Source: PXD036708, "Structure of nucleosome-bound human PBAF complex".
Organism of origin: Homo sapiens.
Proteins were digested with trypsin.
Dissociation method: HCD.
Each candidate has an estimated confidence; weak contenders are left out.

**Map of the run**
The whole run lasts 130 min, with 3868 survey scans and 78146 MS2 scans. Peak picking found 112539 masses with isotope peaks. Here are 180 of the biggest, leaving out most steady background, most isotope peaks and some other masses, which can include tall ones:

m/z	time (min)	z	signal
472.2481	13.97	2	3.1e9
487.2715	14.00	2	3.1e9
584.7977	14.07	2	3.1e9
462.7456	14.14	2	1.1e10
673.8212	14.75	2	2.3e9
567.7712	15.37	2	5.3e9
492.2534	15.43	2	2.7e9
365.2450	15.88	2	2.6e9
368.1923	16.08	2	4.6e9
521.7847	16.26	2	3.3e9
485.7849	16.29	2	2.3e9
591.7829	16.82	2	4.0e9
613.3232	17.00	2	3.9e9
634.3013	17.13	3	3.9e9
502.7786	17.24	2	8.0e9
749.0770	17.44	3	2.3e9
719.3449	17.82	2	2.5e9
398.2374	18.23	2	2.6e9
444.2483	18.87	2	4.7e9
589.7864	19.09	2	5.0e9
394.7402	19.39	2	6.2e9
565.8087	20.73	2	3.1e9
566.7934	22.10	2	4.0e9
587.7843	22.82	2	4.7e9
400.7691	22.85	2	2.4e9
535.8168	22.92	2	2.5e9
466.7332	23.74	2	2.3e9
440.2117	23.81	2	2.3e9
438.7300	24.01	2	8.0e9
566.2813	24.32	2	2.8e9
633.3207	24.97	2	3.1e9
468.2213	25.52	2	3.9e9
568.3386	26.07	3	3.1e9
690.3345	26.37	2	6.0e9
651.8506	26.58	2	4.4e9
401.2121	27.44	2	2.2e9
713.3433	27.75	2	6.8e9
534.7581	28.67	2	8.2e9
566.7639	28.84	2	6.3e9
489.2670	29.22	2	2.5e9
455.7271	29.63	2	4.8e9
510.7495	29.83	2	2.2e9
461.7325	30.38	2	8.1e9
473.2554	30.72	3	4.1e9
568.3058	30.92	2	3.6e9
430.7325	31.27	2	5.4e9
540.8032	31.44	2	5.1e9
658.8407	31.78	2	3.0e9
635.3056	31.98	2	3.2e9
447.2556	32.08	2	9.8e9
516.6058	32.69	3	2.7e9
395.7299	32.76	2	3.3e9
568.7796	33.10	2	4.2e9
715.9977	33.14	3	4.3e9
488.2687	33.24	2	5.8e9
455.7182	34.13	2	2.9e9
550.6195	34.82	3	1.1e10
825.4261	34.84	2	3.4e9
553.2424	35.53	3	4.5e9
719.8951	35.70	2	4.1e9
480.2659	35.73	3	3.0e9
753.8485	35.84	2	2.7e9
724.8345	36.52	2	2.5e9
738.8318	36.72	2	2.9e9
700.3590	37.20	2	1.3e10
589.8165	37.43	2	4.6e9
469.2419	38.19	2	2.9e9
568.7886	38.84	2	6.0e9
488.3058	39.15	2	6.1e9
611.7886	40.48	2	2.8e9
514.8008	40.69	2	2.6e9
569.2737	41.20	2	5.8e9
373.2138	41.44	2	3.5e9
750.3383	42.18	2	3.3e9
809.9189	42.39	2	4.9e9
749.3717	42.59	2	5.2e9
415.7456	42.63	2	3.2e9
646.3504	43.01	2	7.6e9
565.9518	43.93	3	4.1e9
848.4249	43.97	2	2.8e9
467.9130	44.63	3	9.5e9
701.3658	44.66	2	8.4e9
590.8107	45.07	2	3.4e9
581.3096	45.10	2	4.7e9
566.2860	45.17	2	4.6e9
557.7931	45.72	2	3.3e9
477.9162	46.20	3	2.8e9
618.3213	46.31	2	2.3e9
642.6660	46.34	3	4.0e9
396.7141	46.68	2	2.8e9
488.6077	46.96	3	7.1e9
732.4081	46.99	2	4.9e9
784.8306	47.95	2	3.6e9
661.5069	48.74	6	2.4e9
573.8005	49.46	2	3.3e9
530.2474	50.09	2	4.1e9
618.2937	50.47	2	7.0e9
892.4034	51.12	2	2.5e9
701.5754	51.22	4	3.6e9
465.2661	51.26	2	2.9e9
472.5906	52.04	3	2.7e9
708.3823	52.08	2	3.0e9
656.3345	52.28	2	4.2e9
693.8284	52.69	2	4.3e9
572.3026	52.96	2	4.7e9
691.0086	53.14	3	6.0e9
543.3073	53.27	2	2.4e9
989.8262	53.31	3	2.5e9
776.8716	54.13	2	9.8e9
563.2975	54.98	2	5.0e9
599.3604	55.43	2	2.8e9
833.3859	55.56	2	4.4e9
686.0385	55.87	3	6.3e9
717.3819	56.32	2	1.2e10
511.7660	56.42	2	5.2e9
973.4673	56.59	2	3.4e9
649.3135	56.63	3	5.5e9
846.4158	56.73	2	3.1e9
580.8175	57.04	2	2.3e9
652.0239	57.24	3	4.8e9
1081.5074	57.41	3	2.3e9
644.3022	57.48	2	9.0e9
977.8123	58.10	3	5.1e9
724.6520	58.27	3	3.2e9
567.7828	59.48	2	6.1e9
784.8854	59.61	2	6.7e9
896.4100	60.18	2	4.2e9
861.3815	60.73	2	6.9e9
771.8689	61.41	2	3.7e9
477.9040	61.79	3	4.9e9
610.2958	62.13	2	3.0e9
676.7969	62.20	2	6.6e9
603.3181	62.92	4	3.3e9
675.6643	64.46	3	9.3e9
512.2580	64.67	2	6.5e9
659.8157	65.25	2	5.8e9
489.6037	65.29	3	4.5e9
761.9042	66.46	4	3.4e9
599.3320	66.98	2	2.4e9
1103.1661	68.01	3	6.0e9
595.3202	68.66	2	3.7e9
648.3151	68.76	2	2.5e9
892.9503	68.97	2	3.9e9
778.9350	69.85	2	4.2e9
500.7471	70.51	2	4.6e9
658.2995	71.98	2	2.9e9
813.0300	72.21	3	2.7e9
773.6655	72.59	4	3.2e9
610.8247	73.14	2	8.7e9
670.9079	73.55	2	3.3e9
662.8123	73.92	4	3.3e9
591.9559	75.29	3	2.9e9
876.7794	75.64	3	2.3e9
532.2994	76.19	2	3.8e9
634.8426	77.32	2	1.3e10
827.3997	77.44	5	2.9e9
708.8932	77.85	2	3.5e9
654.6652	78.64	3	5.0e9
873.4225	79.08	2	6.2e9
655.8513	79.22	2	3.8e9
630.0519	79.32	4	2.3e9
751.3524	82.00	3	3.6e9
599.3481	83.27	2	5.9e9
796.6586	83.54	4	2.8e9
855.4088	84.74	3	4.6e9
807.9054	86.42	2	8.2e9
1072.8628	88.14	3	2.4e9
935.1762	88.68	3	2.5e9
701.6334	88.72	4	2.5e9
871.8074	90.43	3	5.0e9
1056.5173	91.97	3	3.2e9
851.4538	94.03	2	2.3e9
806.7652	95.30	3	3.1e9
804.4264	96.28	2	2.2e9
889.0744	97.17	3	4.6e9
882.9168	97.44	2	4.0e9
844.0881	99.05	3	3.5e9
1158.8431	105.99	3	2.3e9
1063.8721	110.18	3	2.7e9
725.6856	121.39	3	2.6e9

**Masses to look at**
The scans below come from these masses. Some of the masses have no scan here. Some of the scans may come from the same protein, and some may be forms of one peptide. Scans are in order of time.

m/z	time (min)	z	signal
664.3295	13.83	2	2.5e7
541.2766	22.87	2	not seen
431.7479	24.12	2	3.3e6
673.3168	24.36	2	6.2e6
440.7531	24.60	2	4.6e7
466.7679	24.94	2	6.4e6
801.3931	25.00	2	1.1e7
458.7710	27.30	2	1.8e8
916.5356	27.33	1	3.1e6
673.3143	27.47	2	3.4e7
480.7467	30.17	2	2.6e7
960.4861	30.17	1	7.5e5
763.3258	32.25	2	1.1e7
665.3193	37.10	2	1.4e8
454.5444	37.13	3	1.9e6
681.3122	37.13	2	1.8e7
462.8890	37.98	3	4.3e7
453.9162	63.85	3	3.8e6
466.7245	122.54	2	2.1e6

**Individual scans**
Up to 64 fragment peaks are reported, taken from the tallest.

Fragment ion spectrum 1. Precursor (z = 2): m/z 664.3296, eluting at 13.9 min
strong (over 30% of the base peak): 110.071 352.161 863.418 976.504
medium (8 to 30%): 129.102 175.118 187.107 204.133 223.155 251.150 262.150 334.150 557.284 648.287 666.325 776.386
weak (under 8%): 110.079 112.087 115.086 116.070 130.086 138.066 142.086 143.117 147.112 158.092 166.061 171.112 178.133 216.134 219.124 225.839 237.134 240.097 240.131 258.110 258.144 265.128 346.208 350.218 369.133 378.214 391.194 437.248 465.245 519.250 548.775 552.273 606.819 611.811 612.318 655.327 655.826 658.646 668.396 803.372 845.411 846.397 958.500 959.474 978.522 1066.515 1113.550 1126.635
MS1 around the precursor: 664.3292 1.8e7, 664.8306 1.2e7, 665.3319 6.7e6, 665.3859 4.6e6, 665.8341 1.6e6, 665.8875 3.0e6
Peptide candidates:
  DVHLSKEQESR (0.99)
Annotated peaks:
| m/z | ion |
|---|---|
| 175.12 | y(1) |
| 262.15 | y(2) |
| 391.19 | y(3) |
| 519.25 | y(4) |
| 648.29 | y(5) |
| 776.39 | y(6) |
| 863.42 | y(7) |
| 976.50 | y(8) |
| 1113.55 | y(9) |
| 557.28 | y(9)²⁺ |
| 606.82 | y(10)²⁺ |
| 352.16 | b(3) |
| 465.25 | b(4) |
| 552.27 | b(5) |
| 1066.52 | b(9) |
| 158.09 | y(1)-NH3 |
| 845.41 | y(7)-H2O |
| 846.40 | y(7)-NH3 |
| 958.50 | y(8)-H2O |
| 959.47 | y(8)-NH3 |
| 548.78 | y(9)-NH3²⁺ |
| 334.15 | b(3)-H2O |
| 187.11 | a(2) |
| 437.25 | a(4) |
| 655.33 | precursor-H2O²⁺ |
| 216.13 | int. SK |
| 223.16 | int. HL-CO |
| 237.13 | int. VH |
| 240.10 | int. EQ-H2O |
| 240.13 | int. KE-H2O |
| 251.15 | int. HL |
| 258.11 | int. EQ |
| 258.14 | int. KE |
| 350.22 | int. VHL |
| 110.07 | imm H |
| 112.09 | imm R-NH3 |

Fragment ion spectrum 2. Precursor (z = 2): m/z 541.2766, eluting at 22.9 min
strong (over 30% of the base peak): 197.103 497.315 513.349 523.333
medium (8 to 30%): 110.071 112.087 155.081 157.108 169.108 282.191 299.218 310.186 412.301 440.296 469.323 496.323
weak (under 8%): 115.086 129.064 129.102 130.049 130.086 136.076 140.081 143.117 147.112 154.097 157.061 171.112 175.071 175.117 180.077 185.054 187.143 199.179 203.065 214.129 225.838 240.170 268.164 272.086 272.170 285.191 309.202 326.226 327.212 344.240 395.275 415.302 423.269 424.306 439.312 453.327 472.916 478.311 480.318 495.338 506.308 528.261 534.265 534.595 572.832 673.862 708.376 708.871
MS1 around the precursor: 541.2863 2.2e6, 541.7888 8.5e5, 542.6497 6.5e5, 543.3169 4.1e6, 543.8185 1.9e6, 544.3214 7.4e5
Peptide candidates: no reliable match

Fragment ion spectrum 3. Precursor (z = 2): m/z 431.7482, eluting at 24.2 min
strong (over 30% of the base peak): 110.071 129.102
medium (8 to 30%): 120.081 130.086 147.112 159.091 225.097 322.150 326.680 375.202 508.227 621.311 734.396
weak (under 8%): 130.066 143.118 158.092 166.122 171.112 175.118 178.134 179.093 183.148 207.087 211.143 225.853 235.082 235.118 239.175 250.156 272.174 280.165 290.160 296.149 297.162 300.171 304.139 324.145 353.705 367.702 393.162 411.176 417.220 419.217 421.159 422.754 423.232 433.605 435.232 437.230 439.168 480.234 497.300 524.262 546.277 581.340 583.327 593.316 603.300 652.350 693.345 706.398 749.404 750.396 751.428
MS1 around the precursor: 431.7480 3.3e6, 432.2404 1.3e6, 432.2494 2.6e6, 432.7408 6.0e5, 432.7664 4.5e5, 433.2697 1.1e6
Peptide candidates: unidentified

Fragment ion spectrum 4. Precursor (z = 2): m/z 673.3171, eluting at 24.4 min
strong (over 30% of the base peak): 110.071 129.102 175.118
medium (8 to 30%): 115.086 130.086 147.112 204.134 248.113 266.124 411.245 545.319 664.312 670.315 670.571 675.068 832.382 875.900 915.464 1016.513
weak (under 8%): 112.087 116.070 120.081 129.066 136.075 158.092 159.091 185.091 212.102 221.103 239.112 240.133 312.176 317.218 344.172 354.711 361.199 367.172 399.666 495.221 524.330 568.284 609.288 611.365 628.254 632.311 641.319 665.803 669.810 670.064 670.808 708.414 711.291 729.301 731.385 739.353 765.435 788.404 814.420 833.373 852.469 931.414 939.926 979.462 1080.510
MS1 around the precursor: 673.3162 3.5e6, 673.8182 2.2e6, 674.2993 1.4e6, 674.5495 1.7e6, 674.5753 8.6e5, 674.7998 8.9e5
Peptide candidates:
  GAHTTM(+15.99)ADALWR (0.99)
Annotated peaks:
| m/z | ion |
|---|---|
| 175.12 | y(1) |
| 361.20 | y(2) |
| 545.32 | y(4) |
| 731.39 | y(6) |
| 979.46 | y(8) |
| 1080.51 | y(9) |
| 609.29 | y(10)²⁺ |
| 129.07 | b(2) |
| 266.12 | b(3) |
| 367.17 | b(4) |
| 158.09 | y(1)-NH3 |
| 344.17 | y(2)-NH3 |
| 814.42 | y(7)-CH4SO |
| 915.46 | y(8)-CH4SO |
| 1016.51 | y(9)-CH4SO |
| 248.11 | b(3)-H2O |
| 641.32 | precursor-CH4SO²⁺ |
| 664.31 | precursor-H2O²⁺ |
| 221.10 | int. HT-H2O |
| 239.11 | int. HT |
| 110.07 | imm H |
| 112.09 | imm R-NH3 |
| 159.09 | imm W |

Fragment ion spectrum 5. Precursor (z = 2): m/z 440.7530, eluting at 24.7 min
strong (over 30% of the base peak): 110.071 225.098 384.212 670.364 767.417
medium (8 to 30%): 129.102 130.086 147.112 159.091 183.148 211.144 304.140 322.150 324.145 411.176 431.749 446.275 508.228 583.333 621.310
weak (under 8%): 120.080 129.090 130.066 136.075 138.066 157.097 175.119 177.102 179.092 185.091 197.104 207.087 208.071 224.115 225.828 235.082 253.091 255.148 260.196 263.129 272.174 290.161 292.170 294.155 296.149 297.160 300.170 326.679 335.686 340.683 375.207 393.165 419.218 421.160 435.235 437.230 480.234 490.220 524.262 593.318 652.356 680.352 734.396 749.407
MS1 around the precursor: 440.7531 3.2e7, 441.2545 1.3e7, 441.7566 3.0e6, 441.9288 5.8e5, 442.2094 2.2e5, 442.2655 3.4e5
Peptide candidates:
  LPSHWLK (0.99)
Annotated peaks:
| m/z | ion |
|---|---|
| 147.11 | y(1) |
| 260.20 | y(2) |
| 446.28 | y(3) |
| 583.33 | y(4) |
| 292.17 | y(4)²⁺ |
| 670.36 | y(5) |
| 335.69 | y(5)²⁺ |
| 767.42 | y(6) |
| 384.21 | y(6)²⁺ |
| 211.14 | b(2) |
| 435.24 | b(4) |
| 621.31 | b(5) |
| 734.40 | b(6) |
| 129.10 | y(1)-H2O |
| 130.09 | y(1)-NH3 |
| 652.36 | y(5)-H2O |
| 326.68 | y(5)-H2O²⁺ |
| 749.41 | y(6)-H2O |
| 375.21 | y(6)-H2O²⁺ |
| 183.15 | a(2) |
| 593.32 | a(5) |
| 431.75 | precursor-H2O²⁺ |
| 157.10 | int. PS-CO |
| 185.09 | int. PS |
| 197.10 | int. SH-CO |
| 207.09 | int. SH-H2O |
| 225.10 | int. SH |
| 272.17 | int. WL-CO |
| 296.15 | int. HW-CO |
| 300.17 | int. WL |
| 304.14 | int. PSH-H2O |
| 322.15 | int. PSH |
| 324.15 | int. HW |
| 393.17 | int. SHW-H2O |
| 411.18 | int. SHW |
| 437.23 | int. HWL |
| 508.23 | int. PSHW |
| 524.26 | int. SHWL |
| 110.07 | imm H |
| 159.09 | imm W |

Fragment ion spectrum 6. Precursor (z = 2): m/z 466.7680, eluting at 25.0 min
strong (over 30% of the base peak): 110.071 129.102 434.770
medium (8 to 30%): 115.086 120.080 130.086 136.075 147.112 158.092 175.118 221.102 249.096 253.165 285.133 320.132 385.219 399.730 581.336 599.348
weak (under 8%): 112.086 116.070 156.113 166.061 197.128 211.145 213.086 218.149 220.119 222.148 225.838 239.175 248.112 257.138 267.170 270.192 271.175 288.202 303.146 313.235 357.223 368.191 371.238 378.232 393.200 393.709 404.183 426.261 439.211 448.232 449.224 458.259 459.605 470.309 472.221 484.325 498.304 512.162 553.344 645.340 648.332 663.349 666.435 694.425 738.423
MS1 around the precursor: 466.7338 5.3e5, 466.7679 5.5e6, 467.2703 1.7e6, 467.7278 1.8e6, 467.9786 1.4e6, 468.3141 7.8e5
Peptide candidates:
  LRDLM(+15.99)LR (0.98)
Annotated peaks:
| m/z | ion |
|---|---|
| 175.12 | y(1) |
| 288.20 | y(2) |
| 663.35 | y(5) |
| 270.19 | b(2) |
| 385.22 | b(3) |
| 498.30 | b(4) |
| 645.34 | b(5) |
| 158.09 | y(1)-NH3 |
| 271.18 | y(2)-NH3 |
| 371.24 | y(3)-CH4SO |
| 484.33 | y(4)-CH4SO |
| 599.35 | y(5)-CH4SO |
| 253.17 | b(2)-NH3 |
| 368.19 | b(3)-NH3 |
| 581.34 | b(5)-CH4SO |
| 694.43 | b(6)-CH4SO |
| 357.22 | a(3) |
| 470.31 | a(4) |
| 434.77 | precursor-CH4SO²⁺ |
| 458.26 | precursor-NH3²⁺ |
| 112.09 | imm R-NH3 |

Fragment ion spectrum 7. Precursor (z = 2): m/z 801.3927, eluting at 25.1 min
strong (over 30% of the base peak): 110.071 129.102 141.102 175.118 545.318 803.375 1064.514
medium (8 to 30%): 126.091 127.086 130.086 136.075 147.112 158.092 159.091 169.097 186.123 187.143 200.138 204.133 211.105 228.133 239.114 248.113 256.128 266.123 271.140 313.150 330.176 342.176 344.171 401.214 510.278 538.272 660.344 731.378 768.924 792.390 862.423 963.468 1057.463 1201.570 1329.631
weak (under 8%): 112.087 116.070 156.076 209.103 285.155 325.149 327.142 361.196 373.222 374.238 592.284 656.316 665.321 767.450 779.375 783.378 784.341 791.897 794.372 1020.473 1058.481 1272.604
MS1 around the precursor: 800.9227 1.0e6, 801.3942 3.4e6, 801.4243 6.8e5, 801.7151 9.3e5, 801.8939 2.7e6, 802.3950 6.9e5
Compared with scan 4, the neutral mass is about 256.15 Da heavier. Shared peaks include scan 4's y(1), y(2), y(4) and y(6).
Peptide candidates:
  (+57.02)-SKGAHTTMADALWR (0.65)
  SK(+57.02)GAHTTMADALWR (0.05)
Too few site-determining ions to place the modification firmly.
Annotated peaks under the best match:
| m/z | ion |
|---|---|
| 175.12 | y(1) |
| 361.20 | y(2) |
| 545.32 | y(4) |
| 660.34 | y(5) |
| 731.38 | y(6) |
| 862.42 | y(7) |
| 963.47 | y(8) |
| 1064.51 | y(9) |
| 1201.57 | y(10) |
| 1272.60 | y(11) |
| 1329.63 | y(12) |
| 665.32 | y(12)²⁺ |
| 330.18 | b(3) |
| 401.21 | b(4) |
| 538.27 | b(5) |
| 1057.46 | b(10) |
| 158.09 | y(1)-NH3 |
| 344.17 | y(2)-NH3 |
| 592.28 | y(10)-H2O²⁺ |
| 656.32 | y(12)-H2O²⁺ |
| 256.13 | b(2)-NH3 |
| 313.15 | b(3)-NH3 |
| 510.28 | a(5) |
| 792.39 | precursor-H2O²⁺ |
| 186.12 | int. KG |
| 209.10 | int. AH |
| 239.11 | int. HT |
| 266.12 | int. GAH |
| 110.07 | imm H |
| 112.09 | imm R-NH3 |
| 159.09 | imm W |

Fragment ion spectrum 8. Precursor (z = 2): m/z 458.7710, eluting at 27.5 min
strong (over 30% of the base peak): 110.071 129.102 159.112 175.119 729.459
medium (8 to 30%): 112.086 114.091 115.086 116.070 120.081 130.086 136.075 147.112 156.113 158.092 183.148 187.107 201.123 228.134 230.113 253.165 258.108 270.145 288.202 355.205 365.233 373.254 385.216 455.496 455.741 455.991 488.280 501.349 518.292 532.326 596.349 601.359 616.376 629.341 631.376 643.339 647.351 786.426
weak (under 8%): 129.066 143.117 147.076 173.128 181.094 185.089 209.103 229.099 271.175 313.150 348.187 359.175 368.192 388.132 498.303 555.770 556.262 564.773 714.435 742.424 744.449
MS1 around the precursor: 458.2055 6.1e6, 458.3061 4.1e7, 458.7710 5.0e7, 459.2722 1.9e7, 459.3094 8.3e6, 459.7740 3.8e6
Relative to scan 6, this peptide measures about 15.99 Da lighter. Recurring here: scan 6's b(3), b(4), y(1) and y(2). Moved by the same mass: scan 6's b(5) to 629.34, y(5) to 647.35.
Peptide candidates:
  LRDLMLR (0.98)
Annotated peaks:
| m/z | ion |
|---|---|
| 175.12 | y(1) |
| 288.20 | y(2) |
| 532.33 | y(4) |
| 647.35 | y(5) |
| 385.22 | b(3) |
| 498.30 | b(4) |
| 629.34 | b(5) |
| 742.42 | b(6) |
| 158.09 | y(1)-NH3 |
| 271.18 | y(2)-NH3 |
| 786.43 | y(6)-NH3 |
| 253.17 | b(2)-NH3 |
| 368.19 | b(3)-NH3 |
| 714.44 | a(6) |
| 112.09 | imm R-NH3 |

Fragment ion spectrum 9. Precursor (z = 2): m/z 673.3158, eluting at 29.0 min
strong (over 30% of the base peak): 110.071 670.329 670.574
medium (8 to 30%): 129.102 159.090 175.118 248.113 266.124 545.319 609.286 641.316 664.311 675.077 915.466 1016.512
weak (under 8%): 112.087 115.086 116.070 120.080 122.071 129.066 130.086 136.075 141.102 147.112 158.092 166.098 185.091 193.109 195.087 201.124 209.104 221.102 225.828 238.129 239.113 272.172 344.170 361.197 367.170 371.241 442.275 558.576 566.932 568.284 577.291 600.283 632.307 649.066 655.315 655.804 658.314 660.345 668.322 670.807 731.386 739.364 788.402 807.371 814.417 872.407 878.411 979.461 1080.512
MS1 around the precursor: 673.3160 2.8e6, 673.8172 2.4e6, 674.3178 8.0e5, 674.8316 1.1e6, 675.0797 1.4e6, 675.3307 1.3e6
The same precursor as scan 4, but 5 min later. Recurring here: scan 4's b(4), y(1), y(2), y(4), y(6), y(8), y(9) and y(10)²⁺.
Peptide candidates:
  GAHTTM(+15.99)ADALWR (0.99)
Annotated peaks:
| m/z | ion |
|---|---|
| 175.12 | y(1) |
| 361.20 | y(2) |
| 545.32 | y(4) |
| 660.35 | y(5) |
| 731.39 | y(6) |
| 878.41 | y(7) |
| 979.46 | y(8) |
| 1080.51 | y(9) |
| 609.29 | y(10)²⁺ |
| 129.07 | b(2) |
| 266.12 | b(3) |
| 367.17 | b(4) |
| 158.09 | y(1)-NH3 |
| 344.17 | y(2)-NH3 |
| 814.42 | y(7)-CH4SO |
| 915.47 | y(8)-CH4SO |
| 1016.51 | y(9)-CH4SO |
| 577.29 | y(10)-CH4SO²⁺ |
| 600.28 | y(10)-H2O²⁺ |
| 248.11 | b(3)-H2O |
| 238.13 | a(3) |
| 641.32 | precursor-CH4SO²⁺ |
| 664.31 | precursor-H2O²⁺ |
| 209.10 | int. AH |
| 221.10 | int. HT-H2O |
| 239.11 | int. HT |
| 110.07 | imm H |
| 112.09 | imm R-NH3 |
| 159.09 | imm W |

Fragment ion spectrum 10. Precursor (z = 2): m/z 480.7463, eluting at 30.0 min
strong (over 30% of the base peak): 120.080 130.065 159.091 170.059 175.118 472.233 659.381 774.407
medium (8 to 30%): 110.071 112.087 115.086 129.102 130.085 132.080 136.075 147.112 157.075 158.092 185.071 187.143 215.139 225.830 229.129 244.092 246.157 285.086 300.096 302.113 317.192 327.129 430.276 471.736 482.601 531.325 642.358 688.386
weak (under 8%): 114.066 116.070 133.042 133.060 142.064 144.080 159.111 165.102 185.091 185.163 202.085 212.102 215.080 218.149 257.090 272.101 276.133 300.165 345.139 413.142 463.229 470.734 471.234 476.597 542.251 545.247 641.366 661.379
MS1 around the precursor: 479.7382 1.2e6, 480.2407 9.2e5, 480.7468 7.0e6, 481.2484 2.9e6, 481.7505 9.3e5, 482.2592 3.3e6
Peptide candidates:
  WDQTLAAR (0.99)
Annotated peaks:
| m/z | ion |
|---|---|
| 175.12 | y(1) |
| 246.16 | y(2) |
| 317.19 | y(3) |
| 430.28 | y(4) |
| 531.33 | y(5) |
| 659.38 | y(6) |
| 774.41 | y(7) |
| 302.11 | b(2) |
| 158.09 | y(1)-NH3 |
| 229.13 | y(2)-NH3 |
| 300.17 | y(3)-NH3 |
| 641.37 | y(6)-H2O |
| 642.36 | y(6)-NH3 |
| 413.14 | b(3)-NH3 |
| 472.23 | precursor-NH3²⁺ |
| 187.14 | int. TL-CO |
| 215.14 | int. TL |
| 244.09 | int. DQ |
| 327.13 | int. DQT-H2O |
| 345.14 | int. DQT |
| 112.09 | imm R-NH3 |
| 159.09 | imm W |

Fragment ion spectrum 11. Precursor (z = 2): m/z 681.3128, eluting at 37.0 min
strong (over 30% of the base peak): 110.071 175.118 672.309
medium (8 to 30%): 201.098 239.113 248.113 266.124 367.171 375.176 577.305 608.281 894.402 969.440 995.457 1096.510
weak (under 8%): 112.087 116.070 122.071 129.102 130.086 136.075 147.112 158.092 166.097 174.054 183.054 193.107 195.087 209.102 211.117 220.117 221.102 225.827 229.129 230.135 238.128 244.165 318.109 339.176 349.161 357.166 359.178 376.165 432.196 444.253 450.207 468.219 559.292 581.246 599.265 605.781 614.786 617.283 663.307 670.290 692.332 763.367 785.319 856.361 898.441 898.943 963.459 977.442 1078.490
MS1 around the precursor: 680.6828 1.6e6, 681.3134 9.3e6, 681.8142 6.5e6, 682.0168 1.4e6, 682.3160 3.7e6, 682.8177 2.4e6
Relative to scan 4, this peptide measures about 15.99 Da heavier. Shared peaks include that scan's b(3), b(4) and y(1). Shifted by that mass, divided by the ion's charge: scan 4's y(8) to 995.46, y(9) to 1096.51, y(10)²⁺ to 617.28.
Peptide candidates:
  GAHTTMADALW(+31.99)R (0.90)
Annotated peaks:
| m/z | ion |
|---|---|
| 175.12 | y(1) |
| 577.31 | y(4) |
| 692.33 | y(5) |
| 763.37 | y(6) |
| 894.40 | y(7) |
| 995.46 | y(8) |
| 1096.51 | y(9) |
| 617.28 | y(10)²⁺ |
| 266.12 | b(3) |
| 367.17 | b(4) |
| 468.22 | b(5) |
| 599.27 | b(6) |
| 670.29 | b(7) |
| 785.32 | b(8) |
| 856.36 | b(9) |
| 969.44 | b(10) |
| 158.09 | y(1)-NH3 |
| 375.18 | y(2)-H2O |
| 376.17 | y(2)-NH3 |
| 559.29 | y(4)-H2O |
| 977.44 | y(8)-H2O |
| 1078.49 | y(9)-H2O |
| 608.28 | y(10)-H2O²⁺ |
| 248.11 | b(3)-H2O |
| 349.16 | b(4)-H2O |
| 450.21 | b(5)-H2O |
| 581.25 | b(6)-H2O |
| 238.13 | a(3) |
| 339.18 | a(4) |
| 672.31 | precursor-H2O²⁺ |
| 209.10 | int. AH |
| 211.12 | int. HT-CO |
| 221.10 | int. HT-H2O |
| 239.11 | int. HT |
| 318.11 | int. MAD |
| 110.07 | imm H |
| 112.09 | imm R-NH3 |

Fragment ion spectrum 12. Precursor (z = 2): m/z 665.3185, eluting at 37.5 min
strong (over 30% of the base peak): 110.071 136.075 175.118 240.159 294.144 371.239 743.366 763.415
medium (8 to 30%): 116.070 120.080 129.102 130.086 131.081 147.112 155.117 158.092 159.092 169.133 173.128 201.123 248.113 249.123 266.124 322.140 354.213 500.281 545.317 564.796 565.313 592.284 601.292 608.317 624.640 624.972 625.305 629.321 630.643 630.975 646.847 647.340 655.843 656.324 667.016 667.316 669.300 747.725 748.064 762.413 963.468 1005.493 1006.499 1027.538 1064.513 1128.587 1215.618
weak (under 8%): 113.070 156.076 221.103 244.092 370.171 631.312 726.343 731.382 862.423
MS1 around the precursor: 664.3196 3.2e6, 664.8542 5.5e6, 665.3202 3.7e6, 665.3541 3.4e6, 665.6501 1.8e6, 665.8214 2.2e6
Compared with scan 9, this peptide measures about 15.99 Da lighter. Shared peaks include scan 9's b(3), y(1), y(4) and y(6). Shifted by that mass, divided by the ion's charge: that scan's y(7) to 862.42, y(8) to 963.47, y(9) to 1064.51, y(10)²⁺ to 601.29.
Peptide candidates:
  GAHTTMADALWR (0.99)
Annotated peaks:
| m/z | ion |
|---|---|
| 175.12 | y(1) |
| 545.32 | y(4) |
| 731.38 | y(6) |
| 862.42 | y(7) |
| 963.47 | y(8) |
| 1064.51 | y(9) |
| 601.29 | y(10)²⁺ |
| 266.12 | b(3) |
| 158.09 | y(1)-NH3 |
| 592.28 | y(10)-H2O²⁺ |
| 248.11 | b(3)-H2O |
| 110.07 | imm H |
| 159.09 | imm W |

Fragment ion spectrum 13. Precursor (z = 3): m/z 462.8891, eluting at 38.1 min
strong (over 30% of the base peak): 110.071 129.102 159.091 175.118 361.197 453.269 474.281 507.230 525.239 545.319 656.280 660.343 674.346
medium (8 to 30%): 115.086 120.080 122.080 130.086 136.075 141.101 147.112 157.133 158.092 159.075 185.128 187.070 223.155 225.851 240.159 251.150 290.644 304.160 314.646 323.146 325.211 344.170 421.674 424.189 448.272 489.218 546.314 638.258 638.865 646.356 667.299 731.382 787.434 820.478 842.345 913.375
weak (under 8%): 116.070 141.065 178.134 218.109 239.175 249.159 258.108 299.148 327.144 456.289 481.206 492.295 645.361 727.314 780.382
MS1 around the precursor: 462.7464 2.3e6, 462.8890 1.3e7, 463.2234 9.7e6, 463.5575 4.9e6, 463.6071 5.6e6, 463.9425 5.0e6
Relative to scan 12, this peptide measures about 57.02 Da heavier. Recurring here: scan 12's y(1), y(4) and y(6). Moved by the same mass: scan 12's b(3) to 323.15.
Peptide candidates:
  (+57.02)-GAHTTMADALWR (0.55)
  GAH(+57.02)TTMADALWR (0.15)
Too few site-determining ions to place the modification firmly.
Annotated peaks under the best match:
| m/z | ion |
|---|---|
| 175.12 | y(1) |
| 361.20 | y(2) |
| 474.28 | y(3) |
| 545.32 | y(4) |
| 660.34 | y(5) |
| 731.38 | y(6) |
| 323.15 | b(3) |
| 424.19 | b(4) |
| 525.24 | b(5) |
| 656.28 | b(6) |
| 727.31 | b(7) |
| 842.35 | b(8) |
| 421.67 | b(8)²⁺ |
| 913.38 | b(9) |
| 344.17 | y(2)-NH3 |
| 507.23 | b(5)-H2O |
| 158.09 | a(2) |
| 157.13 | int. AL-CO |
| 159.08 | int. AD-CO |
| 185.13 | int. AL |
| 187.07 | int. AD |
| 258.11 | int. ADA |
| 110.07 | imm H |
| 159.09 | imm W |

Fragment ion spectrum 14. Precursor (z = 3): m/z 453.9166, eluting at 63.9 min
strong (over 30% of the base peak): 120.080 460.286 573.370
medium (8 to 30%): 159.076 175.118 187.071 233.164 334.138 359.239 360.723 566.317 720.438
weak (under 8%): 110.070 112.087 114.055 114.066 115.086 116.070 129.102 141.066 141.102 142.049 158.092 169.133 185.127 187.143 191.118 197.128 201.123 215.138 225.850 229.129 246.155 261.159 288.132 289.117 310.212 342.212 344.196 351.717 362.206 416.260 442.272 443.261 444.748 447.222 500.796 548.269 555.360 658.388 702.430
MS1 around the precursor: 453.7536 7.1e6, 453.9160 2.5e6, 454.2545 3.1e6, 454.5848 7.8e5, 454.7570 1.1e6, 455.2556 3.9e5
Peptide candidates:
  DLMLRDTLNIR (0.90)
Annotated peaks:
| m/z | ion |
|---|---|
| 175.12 | y(1) |
| 500.80 | y(8)²⁺ |
| 566.32 | y(9)²⁺ |
| 158.09 | y(1)-NH3 |
| 201.12 | a(2) |
| 112.09 | imm R-NH3 |

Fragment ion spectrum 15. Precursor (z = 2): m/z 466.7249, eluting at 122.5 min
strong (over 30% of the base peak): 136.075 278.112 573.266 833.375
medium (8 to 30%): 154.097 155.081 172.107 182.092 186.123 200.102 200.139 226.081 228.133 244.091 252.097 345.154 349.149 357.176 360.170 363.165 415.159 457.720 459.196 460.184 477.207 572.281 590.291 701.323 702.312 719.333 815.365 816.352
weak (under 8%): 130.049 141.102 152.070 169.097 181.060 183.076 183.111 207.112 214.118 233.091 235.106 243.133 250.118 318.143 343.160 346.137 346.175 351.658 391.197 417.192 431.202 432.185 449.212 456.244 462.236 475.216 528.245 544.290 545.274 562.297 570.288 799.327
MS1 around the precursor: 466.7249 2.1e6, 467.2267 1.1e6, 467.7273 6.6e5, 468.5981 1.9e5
Peptide candidates: no reliable match

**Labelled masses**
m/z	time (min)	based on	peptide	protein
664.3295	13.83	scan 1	DVHLSKEQESR	PBRM1
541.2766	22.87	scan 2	not assigned	-
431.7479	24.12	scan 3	not assigned	-
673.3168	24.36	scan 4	GAHTTM(+15.99)ADALWR	PBRM1
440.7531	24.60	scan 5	LPSHWLK	PBRM1
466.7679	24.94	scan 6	LRDLM(+15.99)LR	PBRM1
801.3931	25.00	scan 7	(+57.02)-SKGAHTTMADALWR (uncertain)	PBRM1, if the peptide is right
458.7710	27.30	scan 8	LRDLMLR	PBRM1
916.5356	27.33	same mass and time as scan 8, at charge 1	LRDLMLR	PBRM1
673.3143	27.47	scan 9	GAHTTM(+15.99)ADALWR	PBRM1
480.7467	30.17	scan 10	WDQTLAAR	PBRM1
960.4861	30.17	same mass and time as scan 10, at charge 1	WDQTLAAR	PBRM1
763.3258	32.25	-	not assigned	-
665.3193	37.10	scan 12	GAHTTMADALWR	PBRM1
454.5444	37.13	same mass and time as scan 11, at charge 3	GAHTTMADALW(+31.99)R	PBRM1
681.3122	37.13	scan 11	GAHTTMADALW(+31.99)R	PBRM1
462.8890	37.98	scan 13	(+57.02)-GAHTTMADALWR (uncertain)	PBRM1, if the peptide is right
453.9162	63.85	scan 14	DLMLRDTLNIR	PBRM1
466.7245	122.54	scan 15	not assigned	-

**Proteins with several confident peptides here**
- Scans 1, 4, 5, 6, 8, 9, 10, 11, 12 and 14: 6 peptides of Protein polybromo-1 (PBRM1, Q86U86). These scans cover residues 1627-1634, 1637-1654 and 1657-1681 of its 1689 residues. Scans 7 and 13 may belong here too.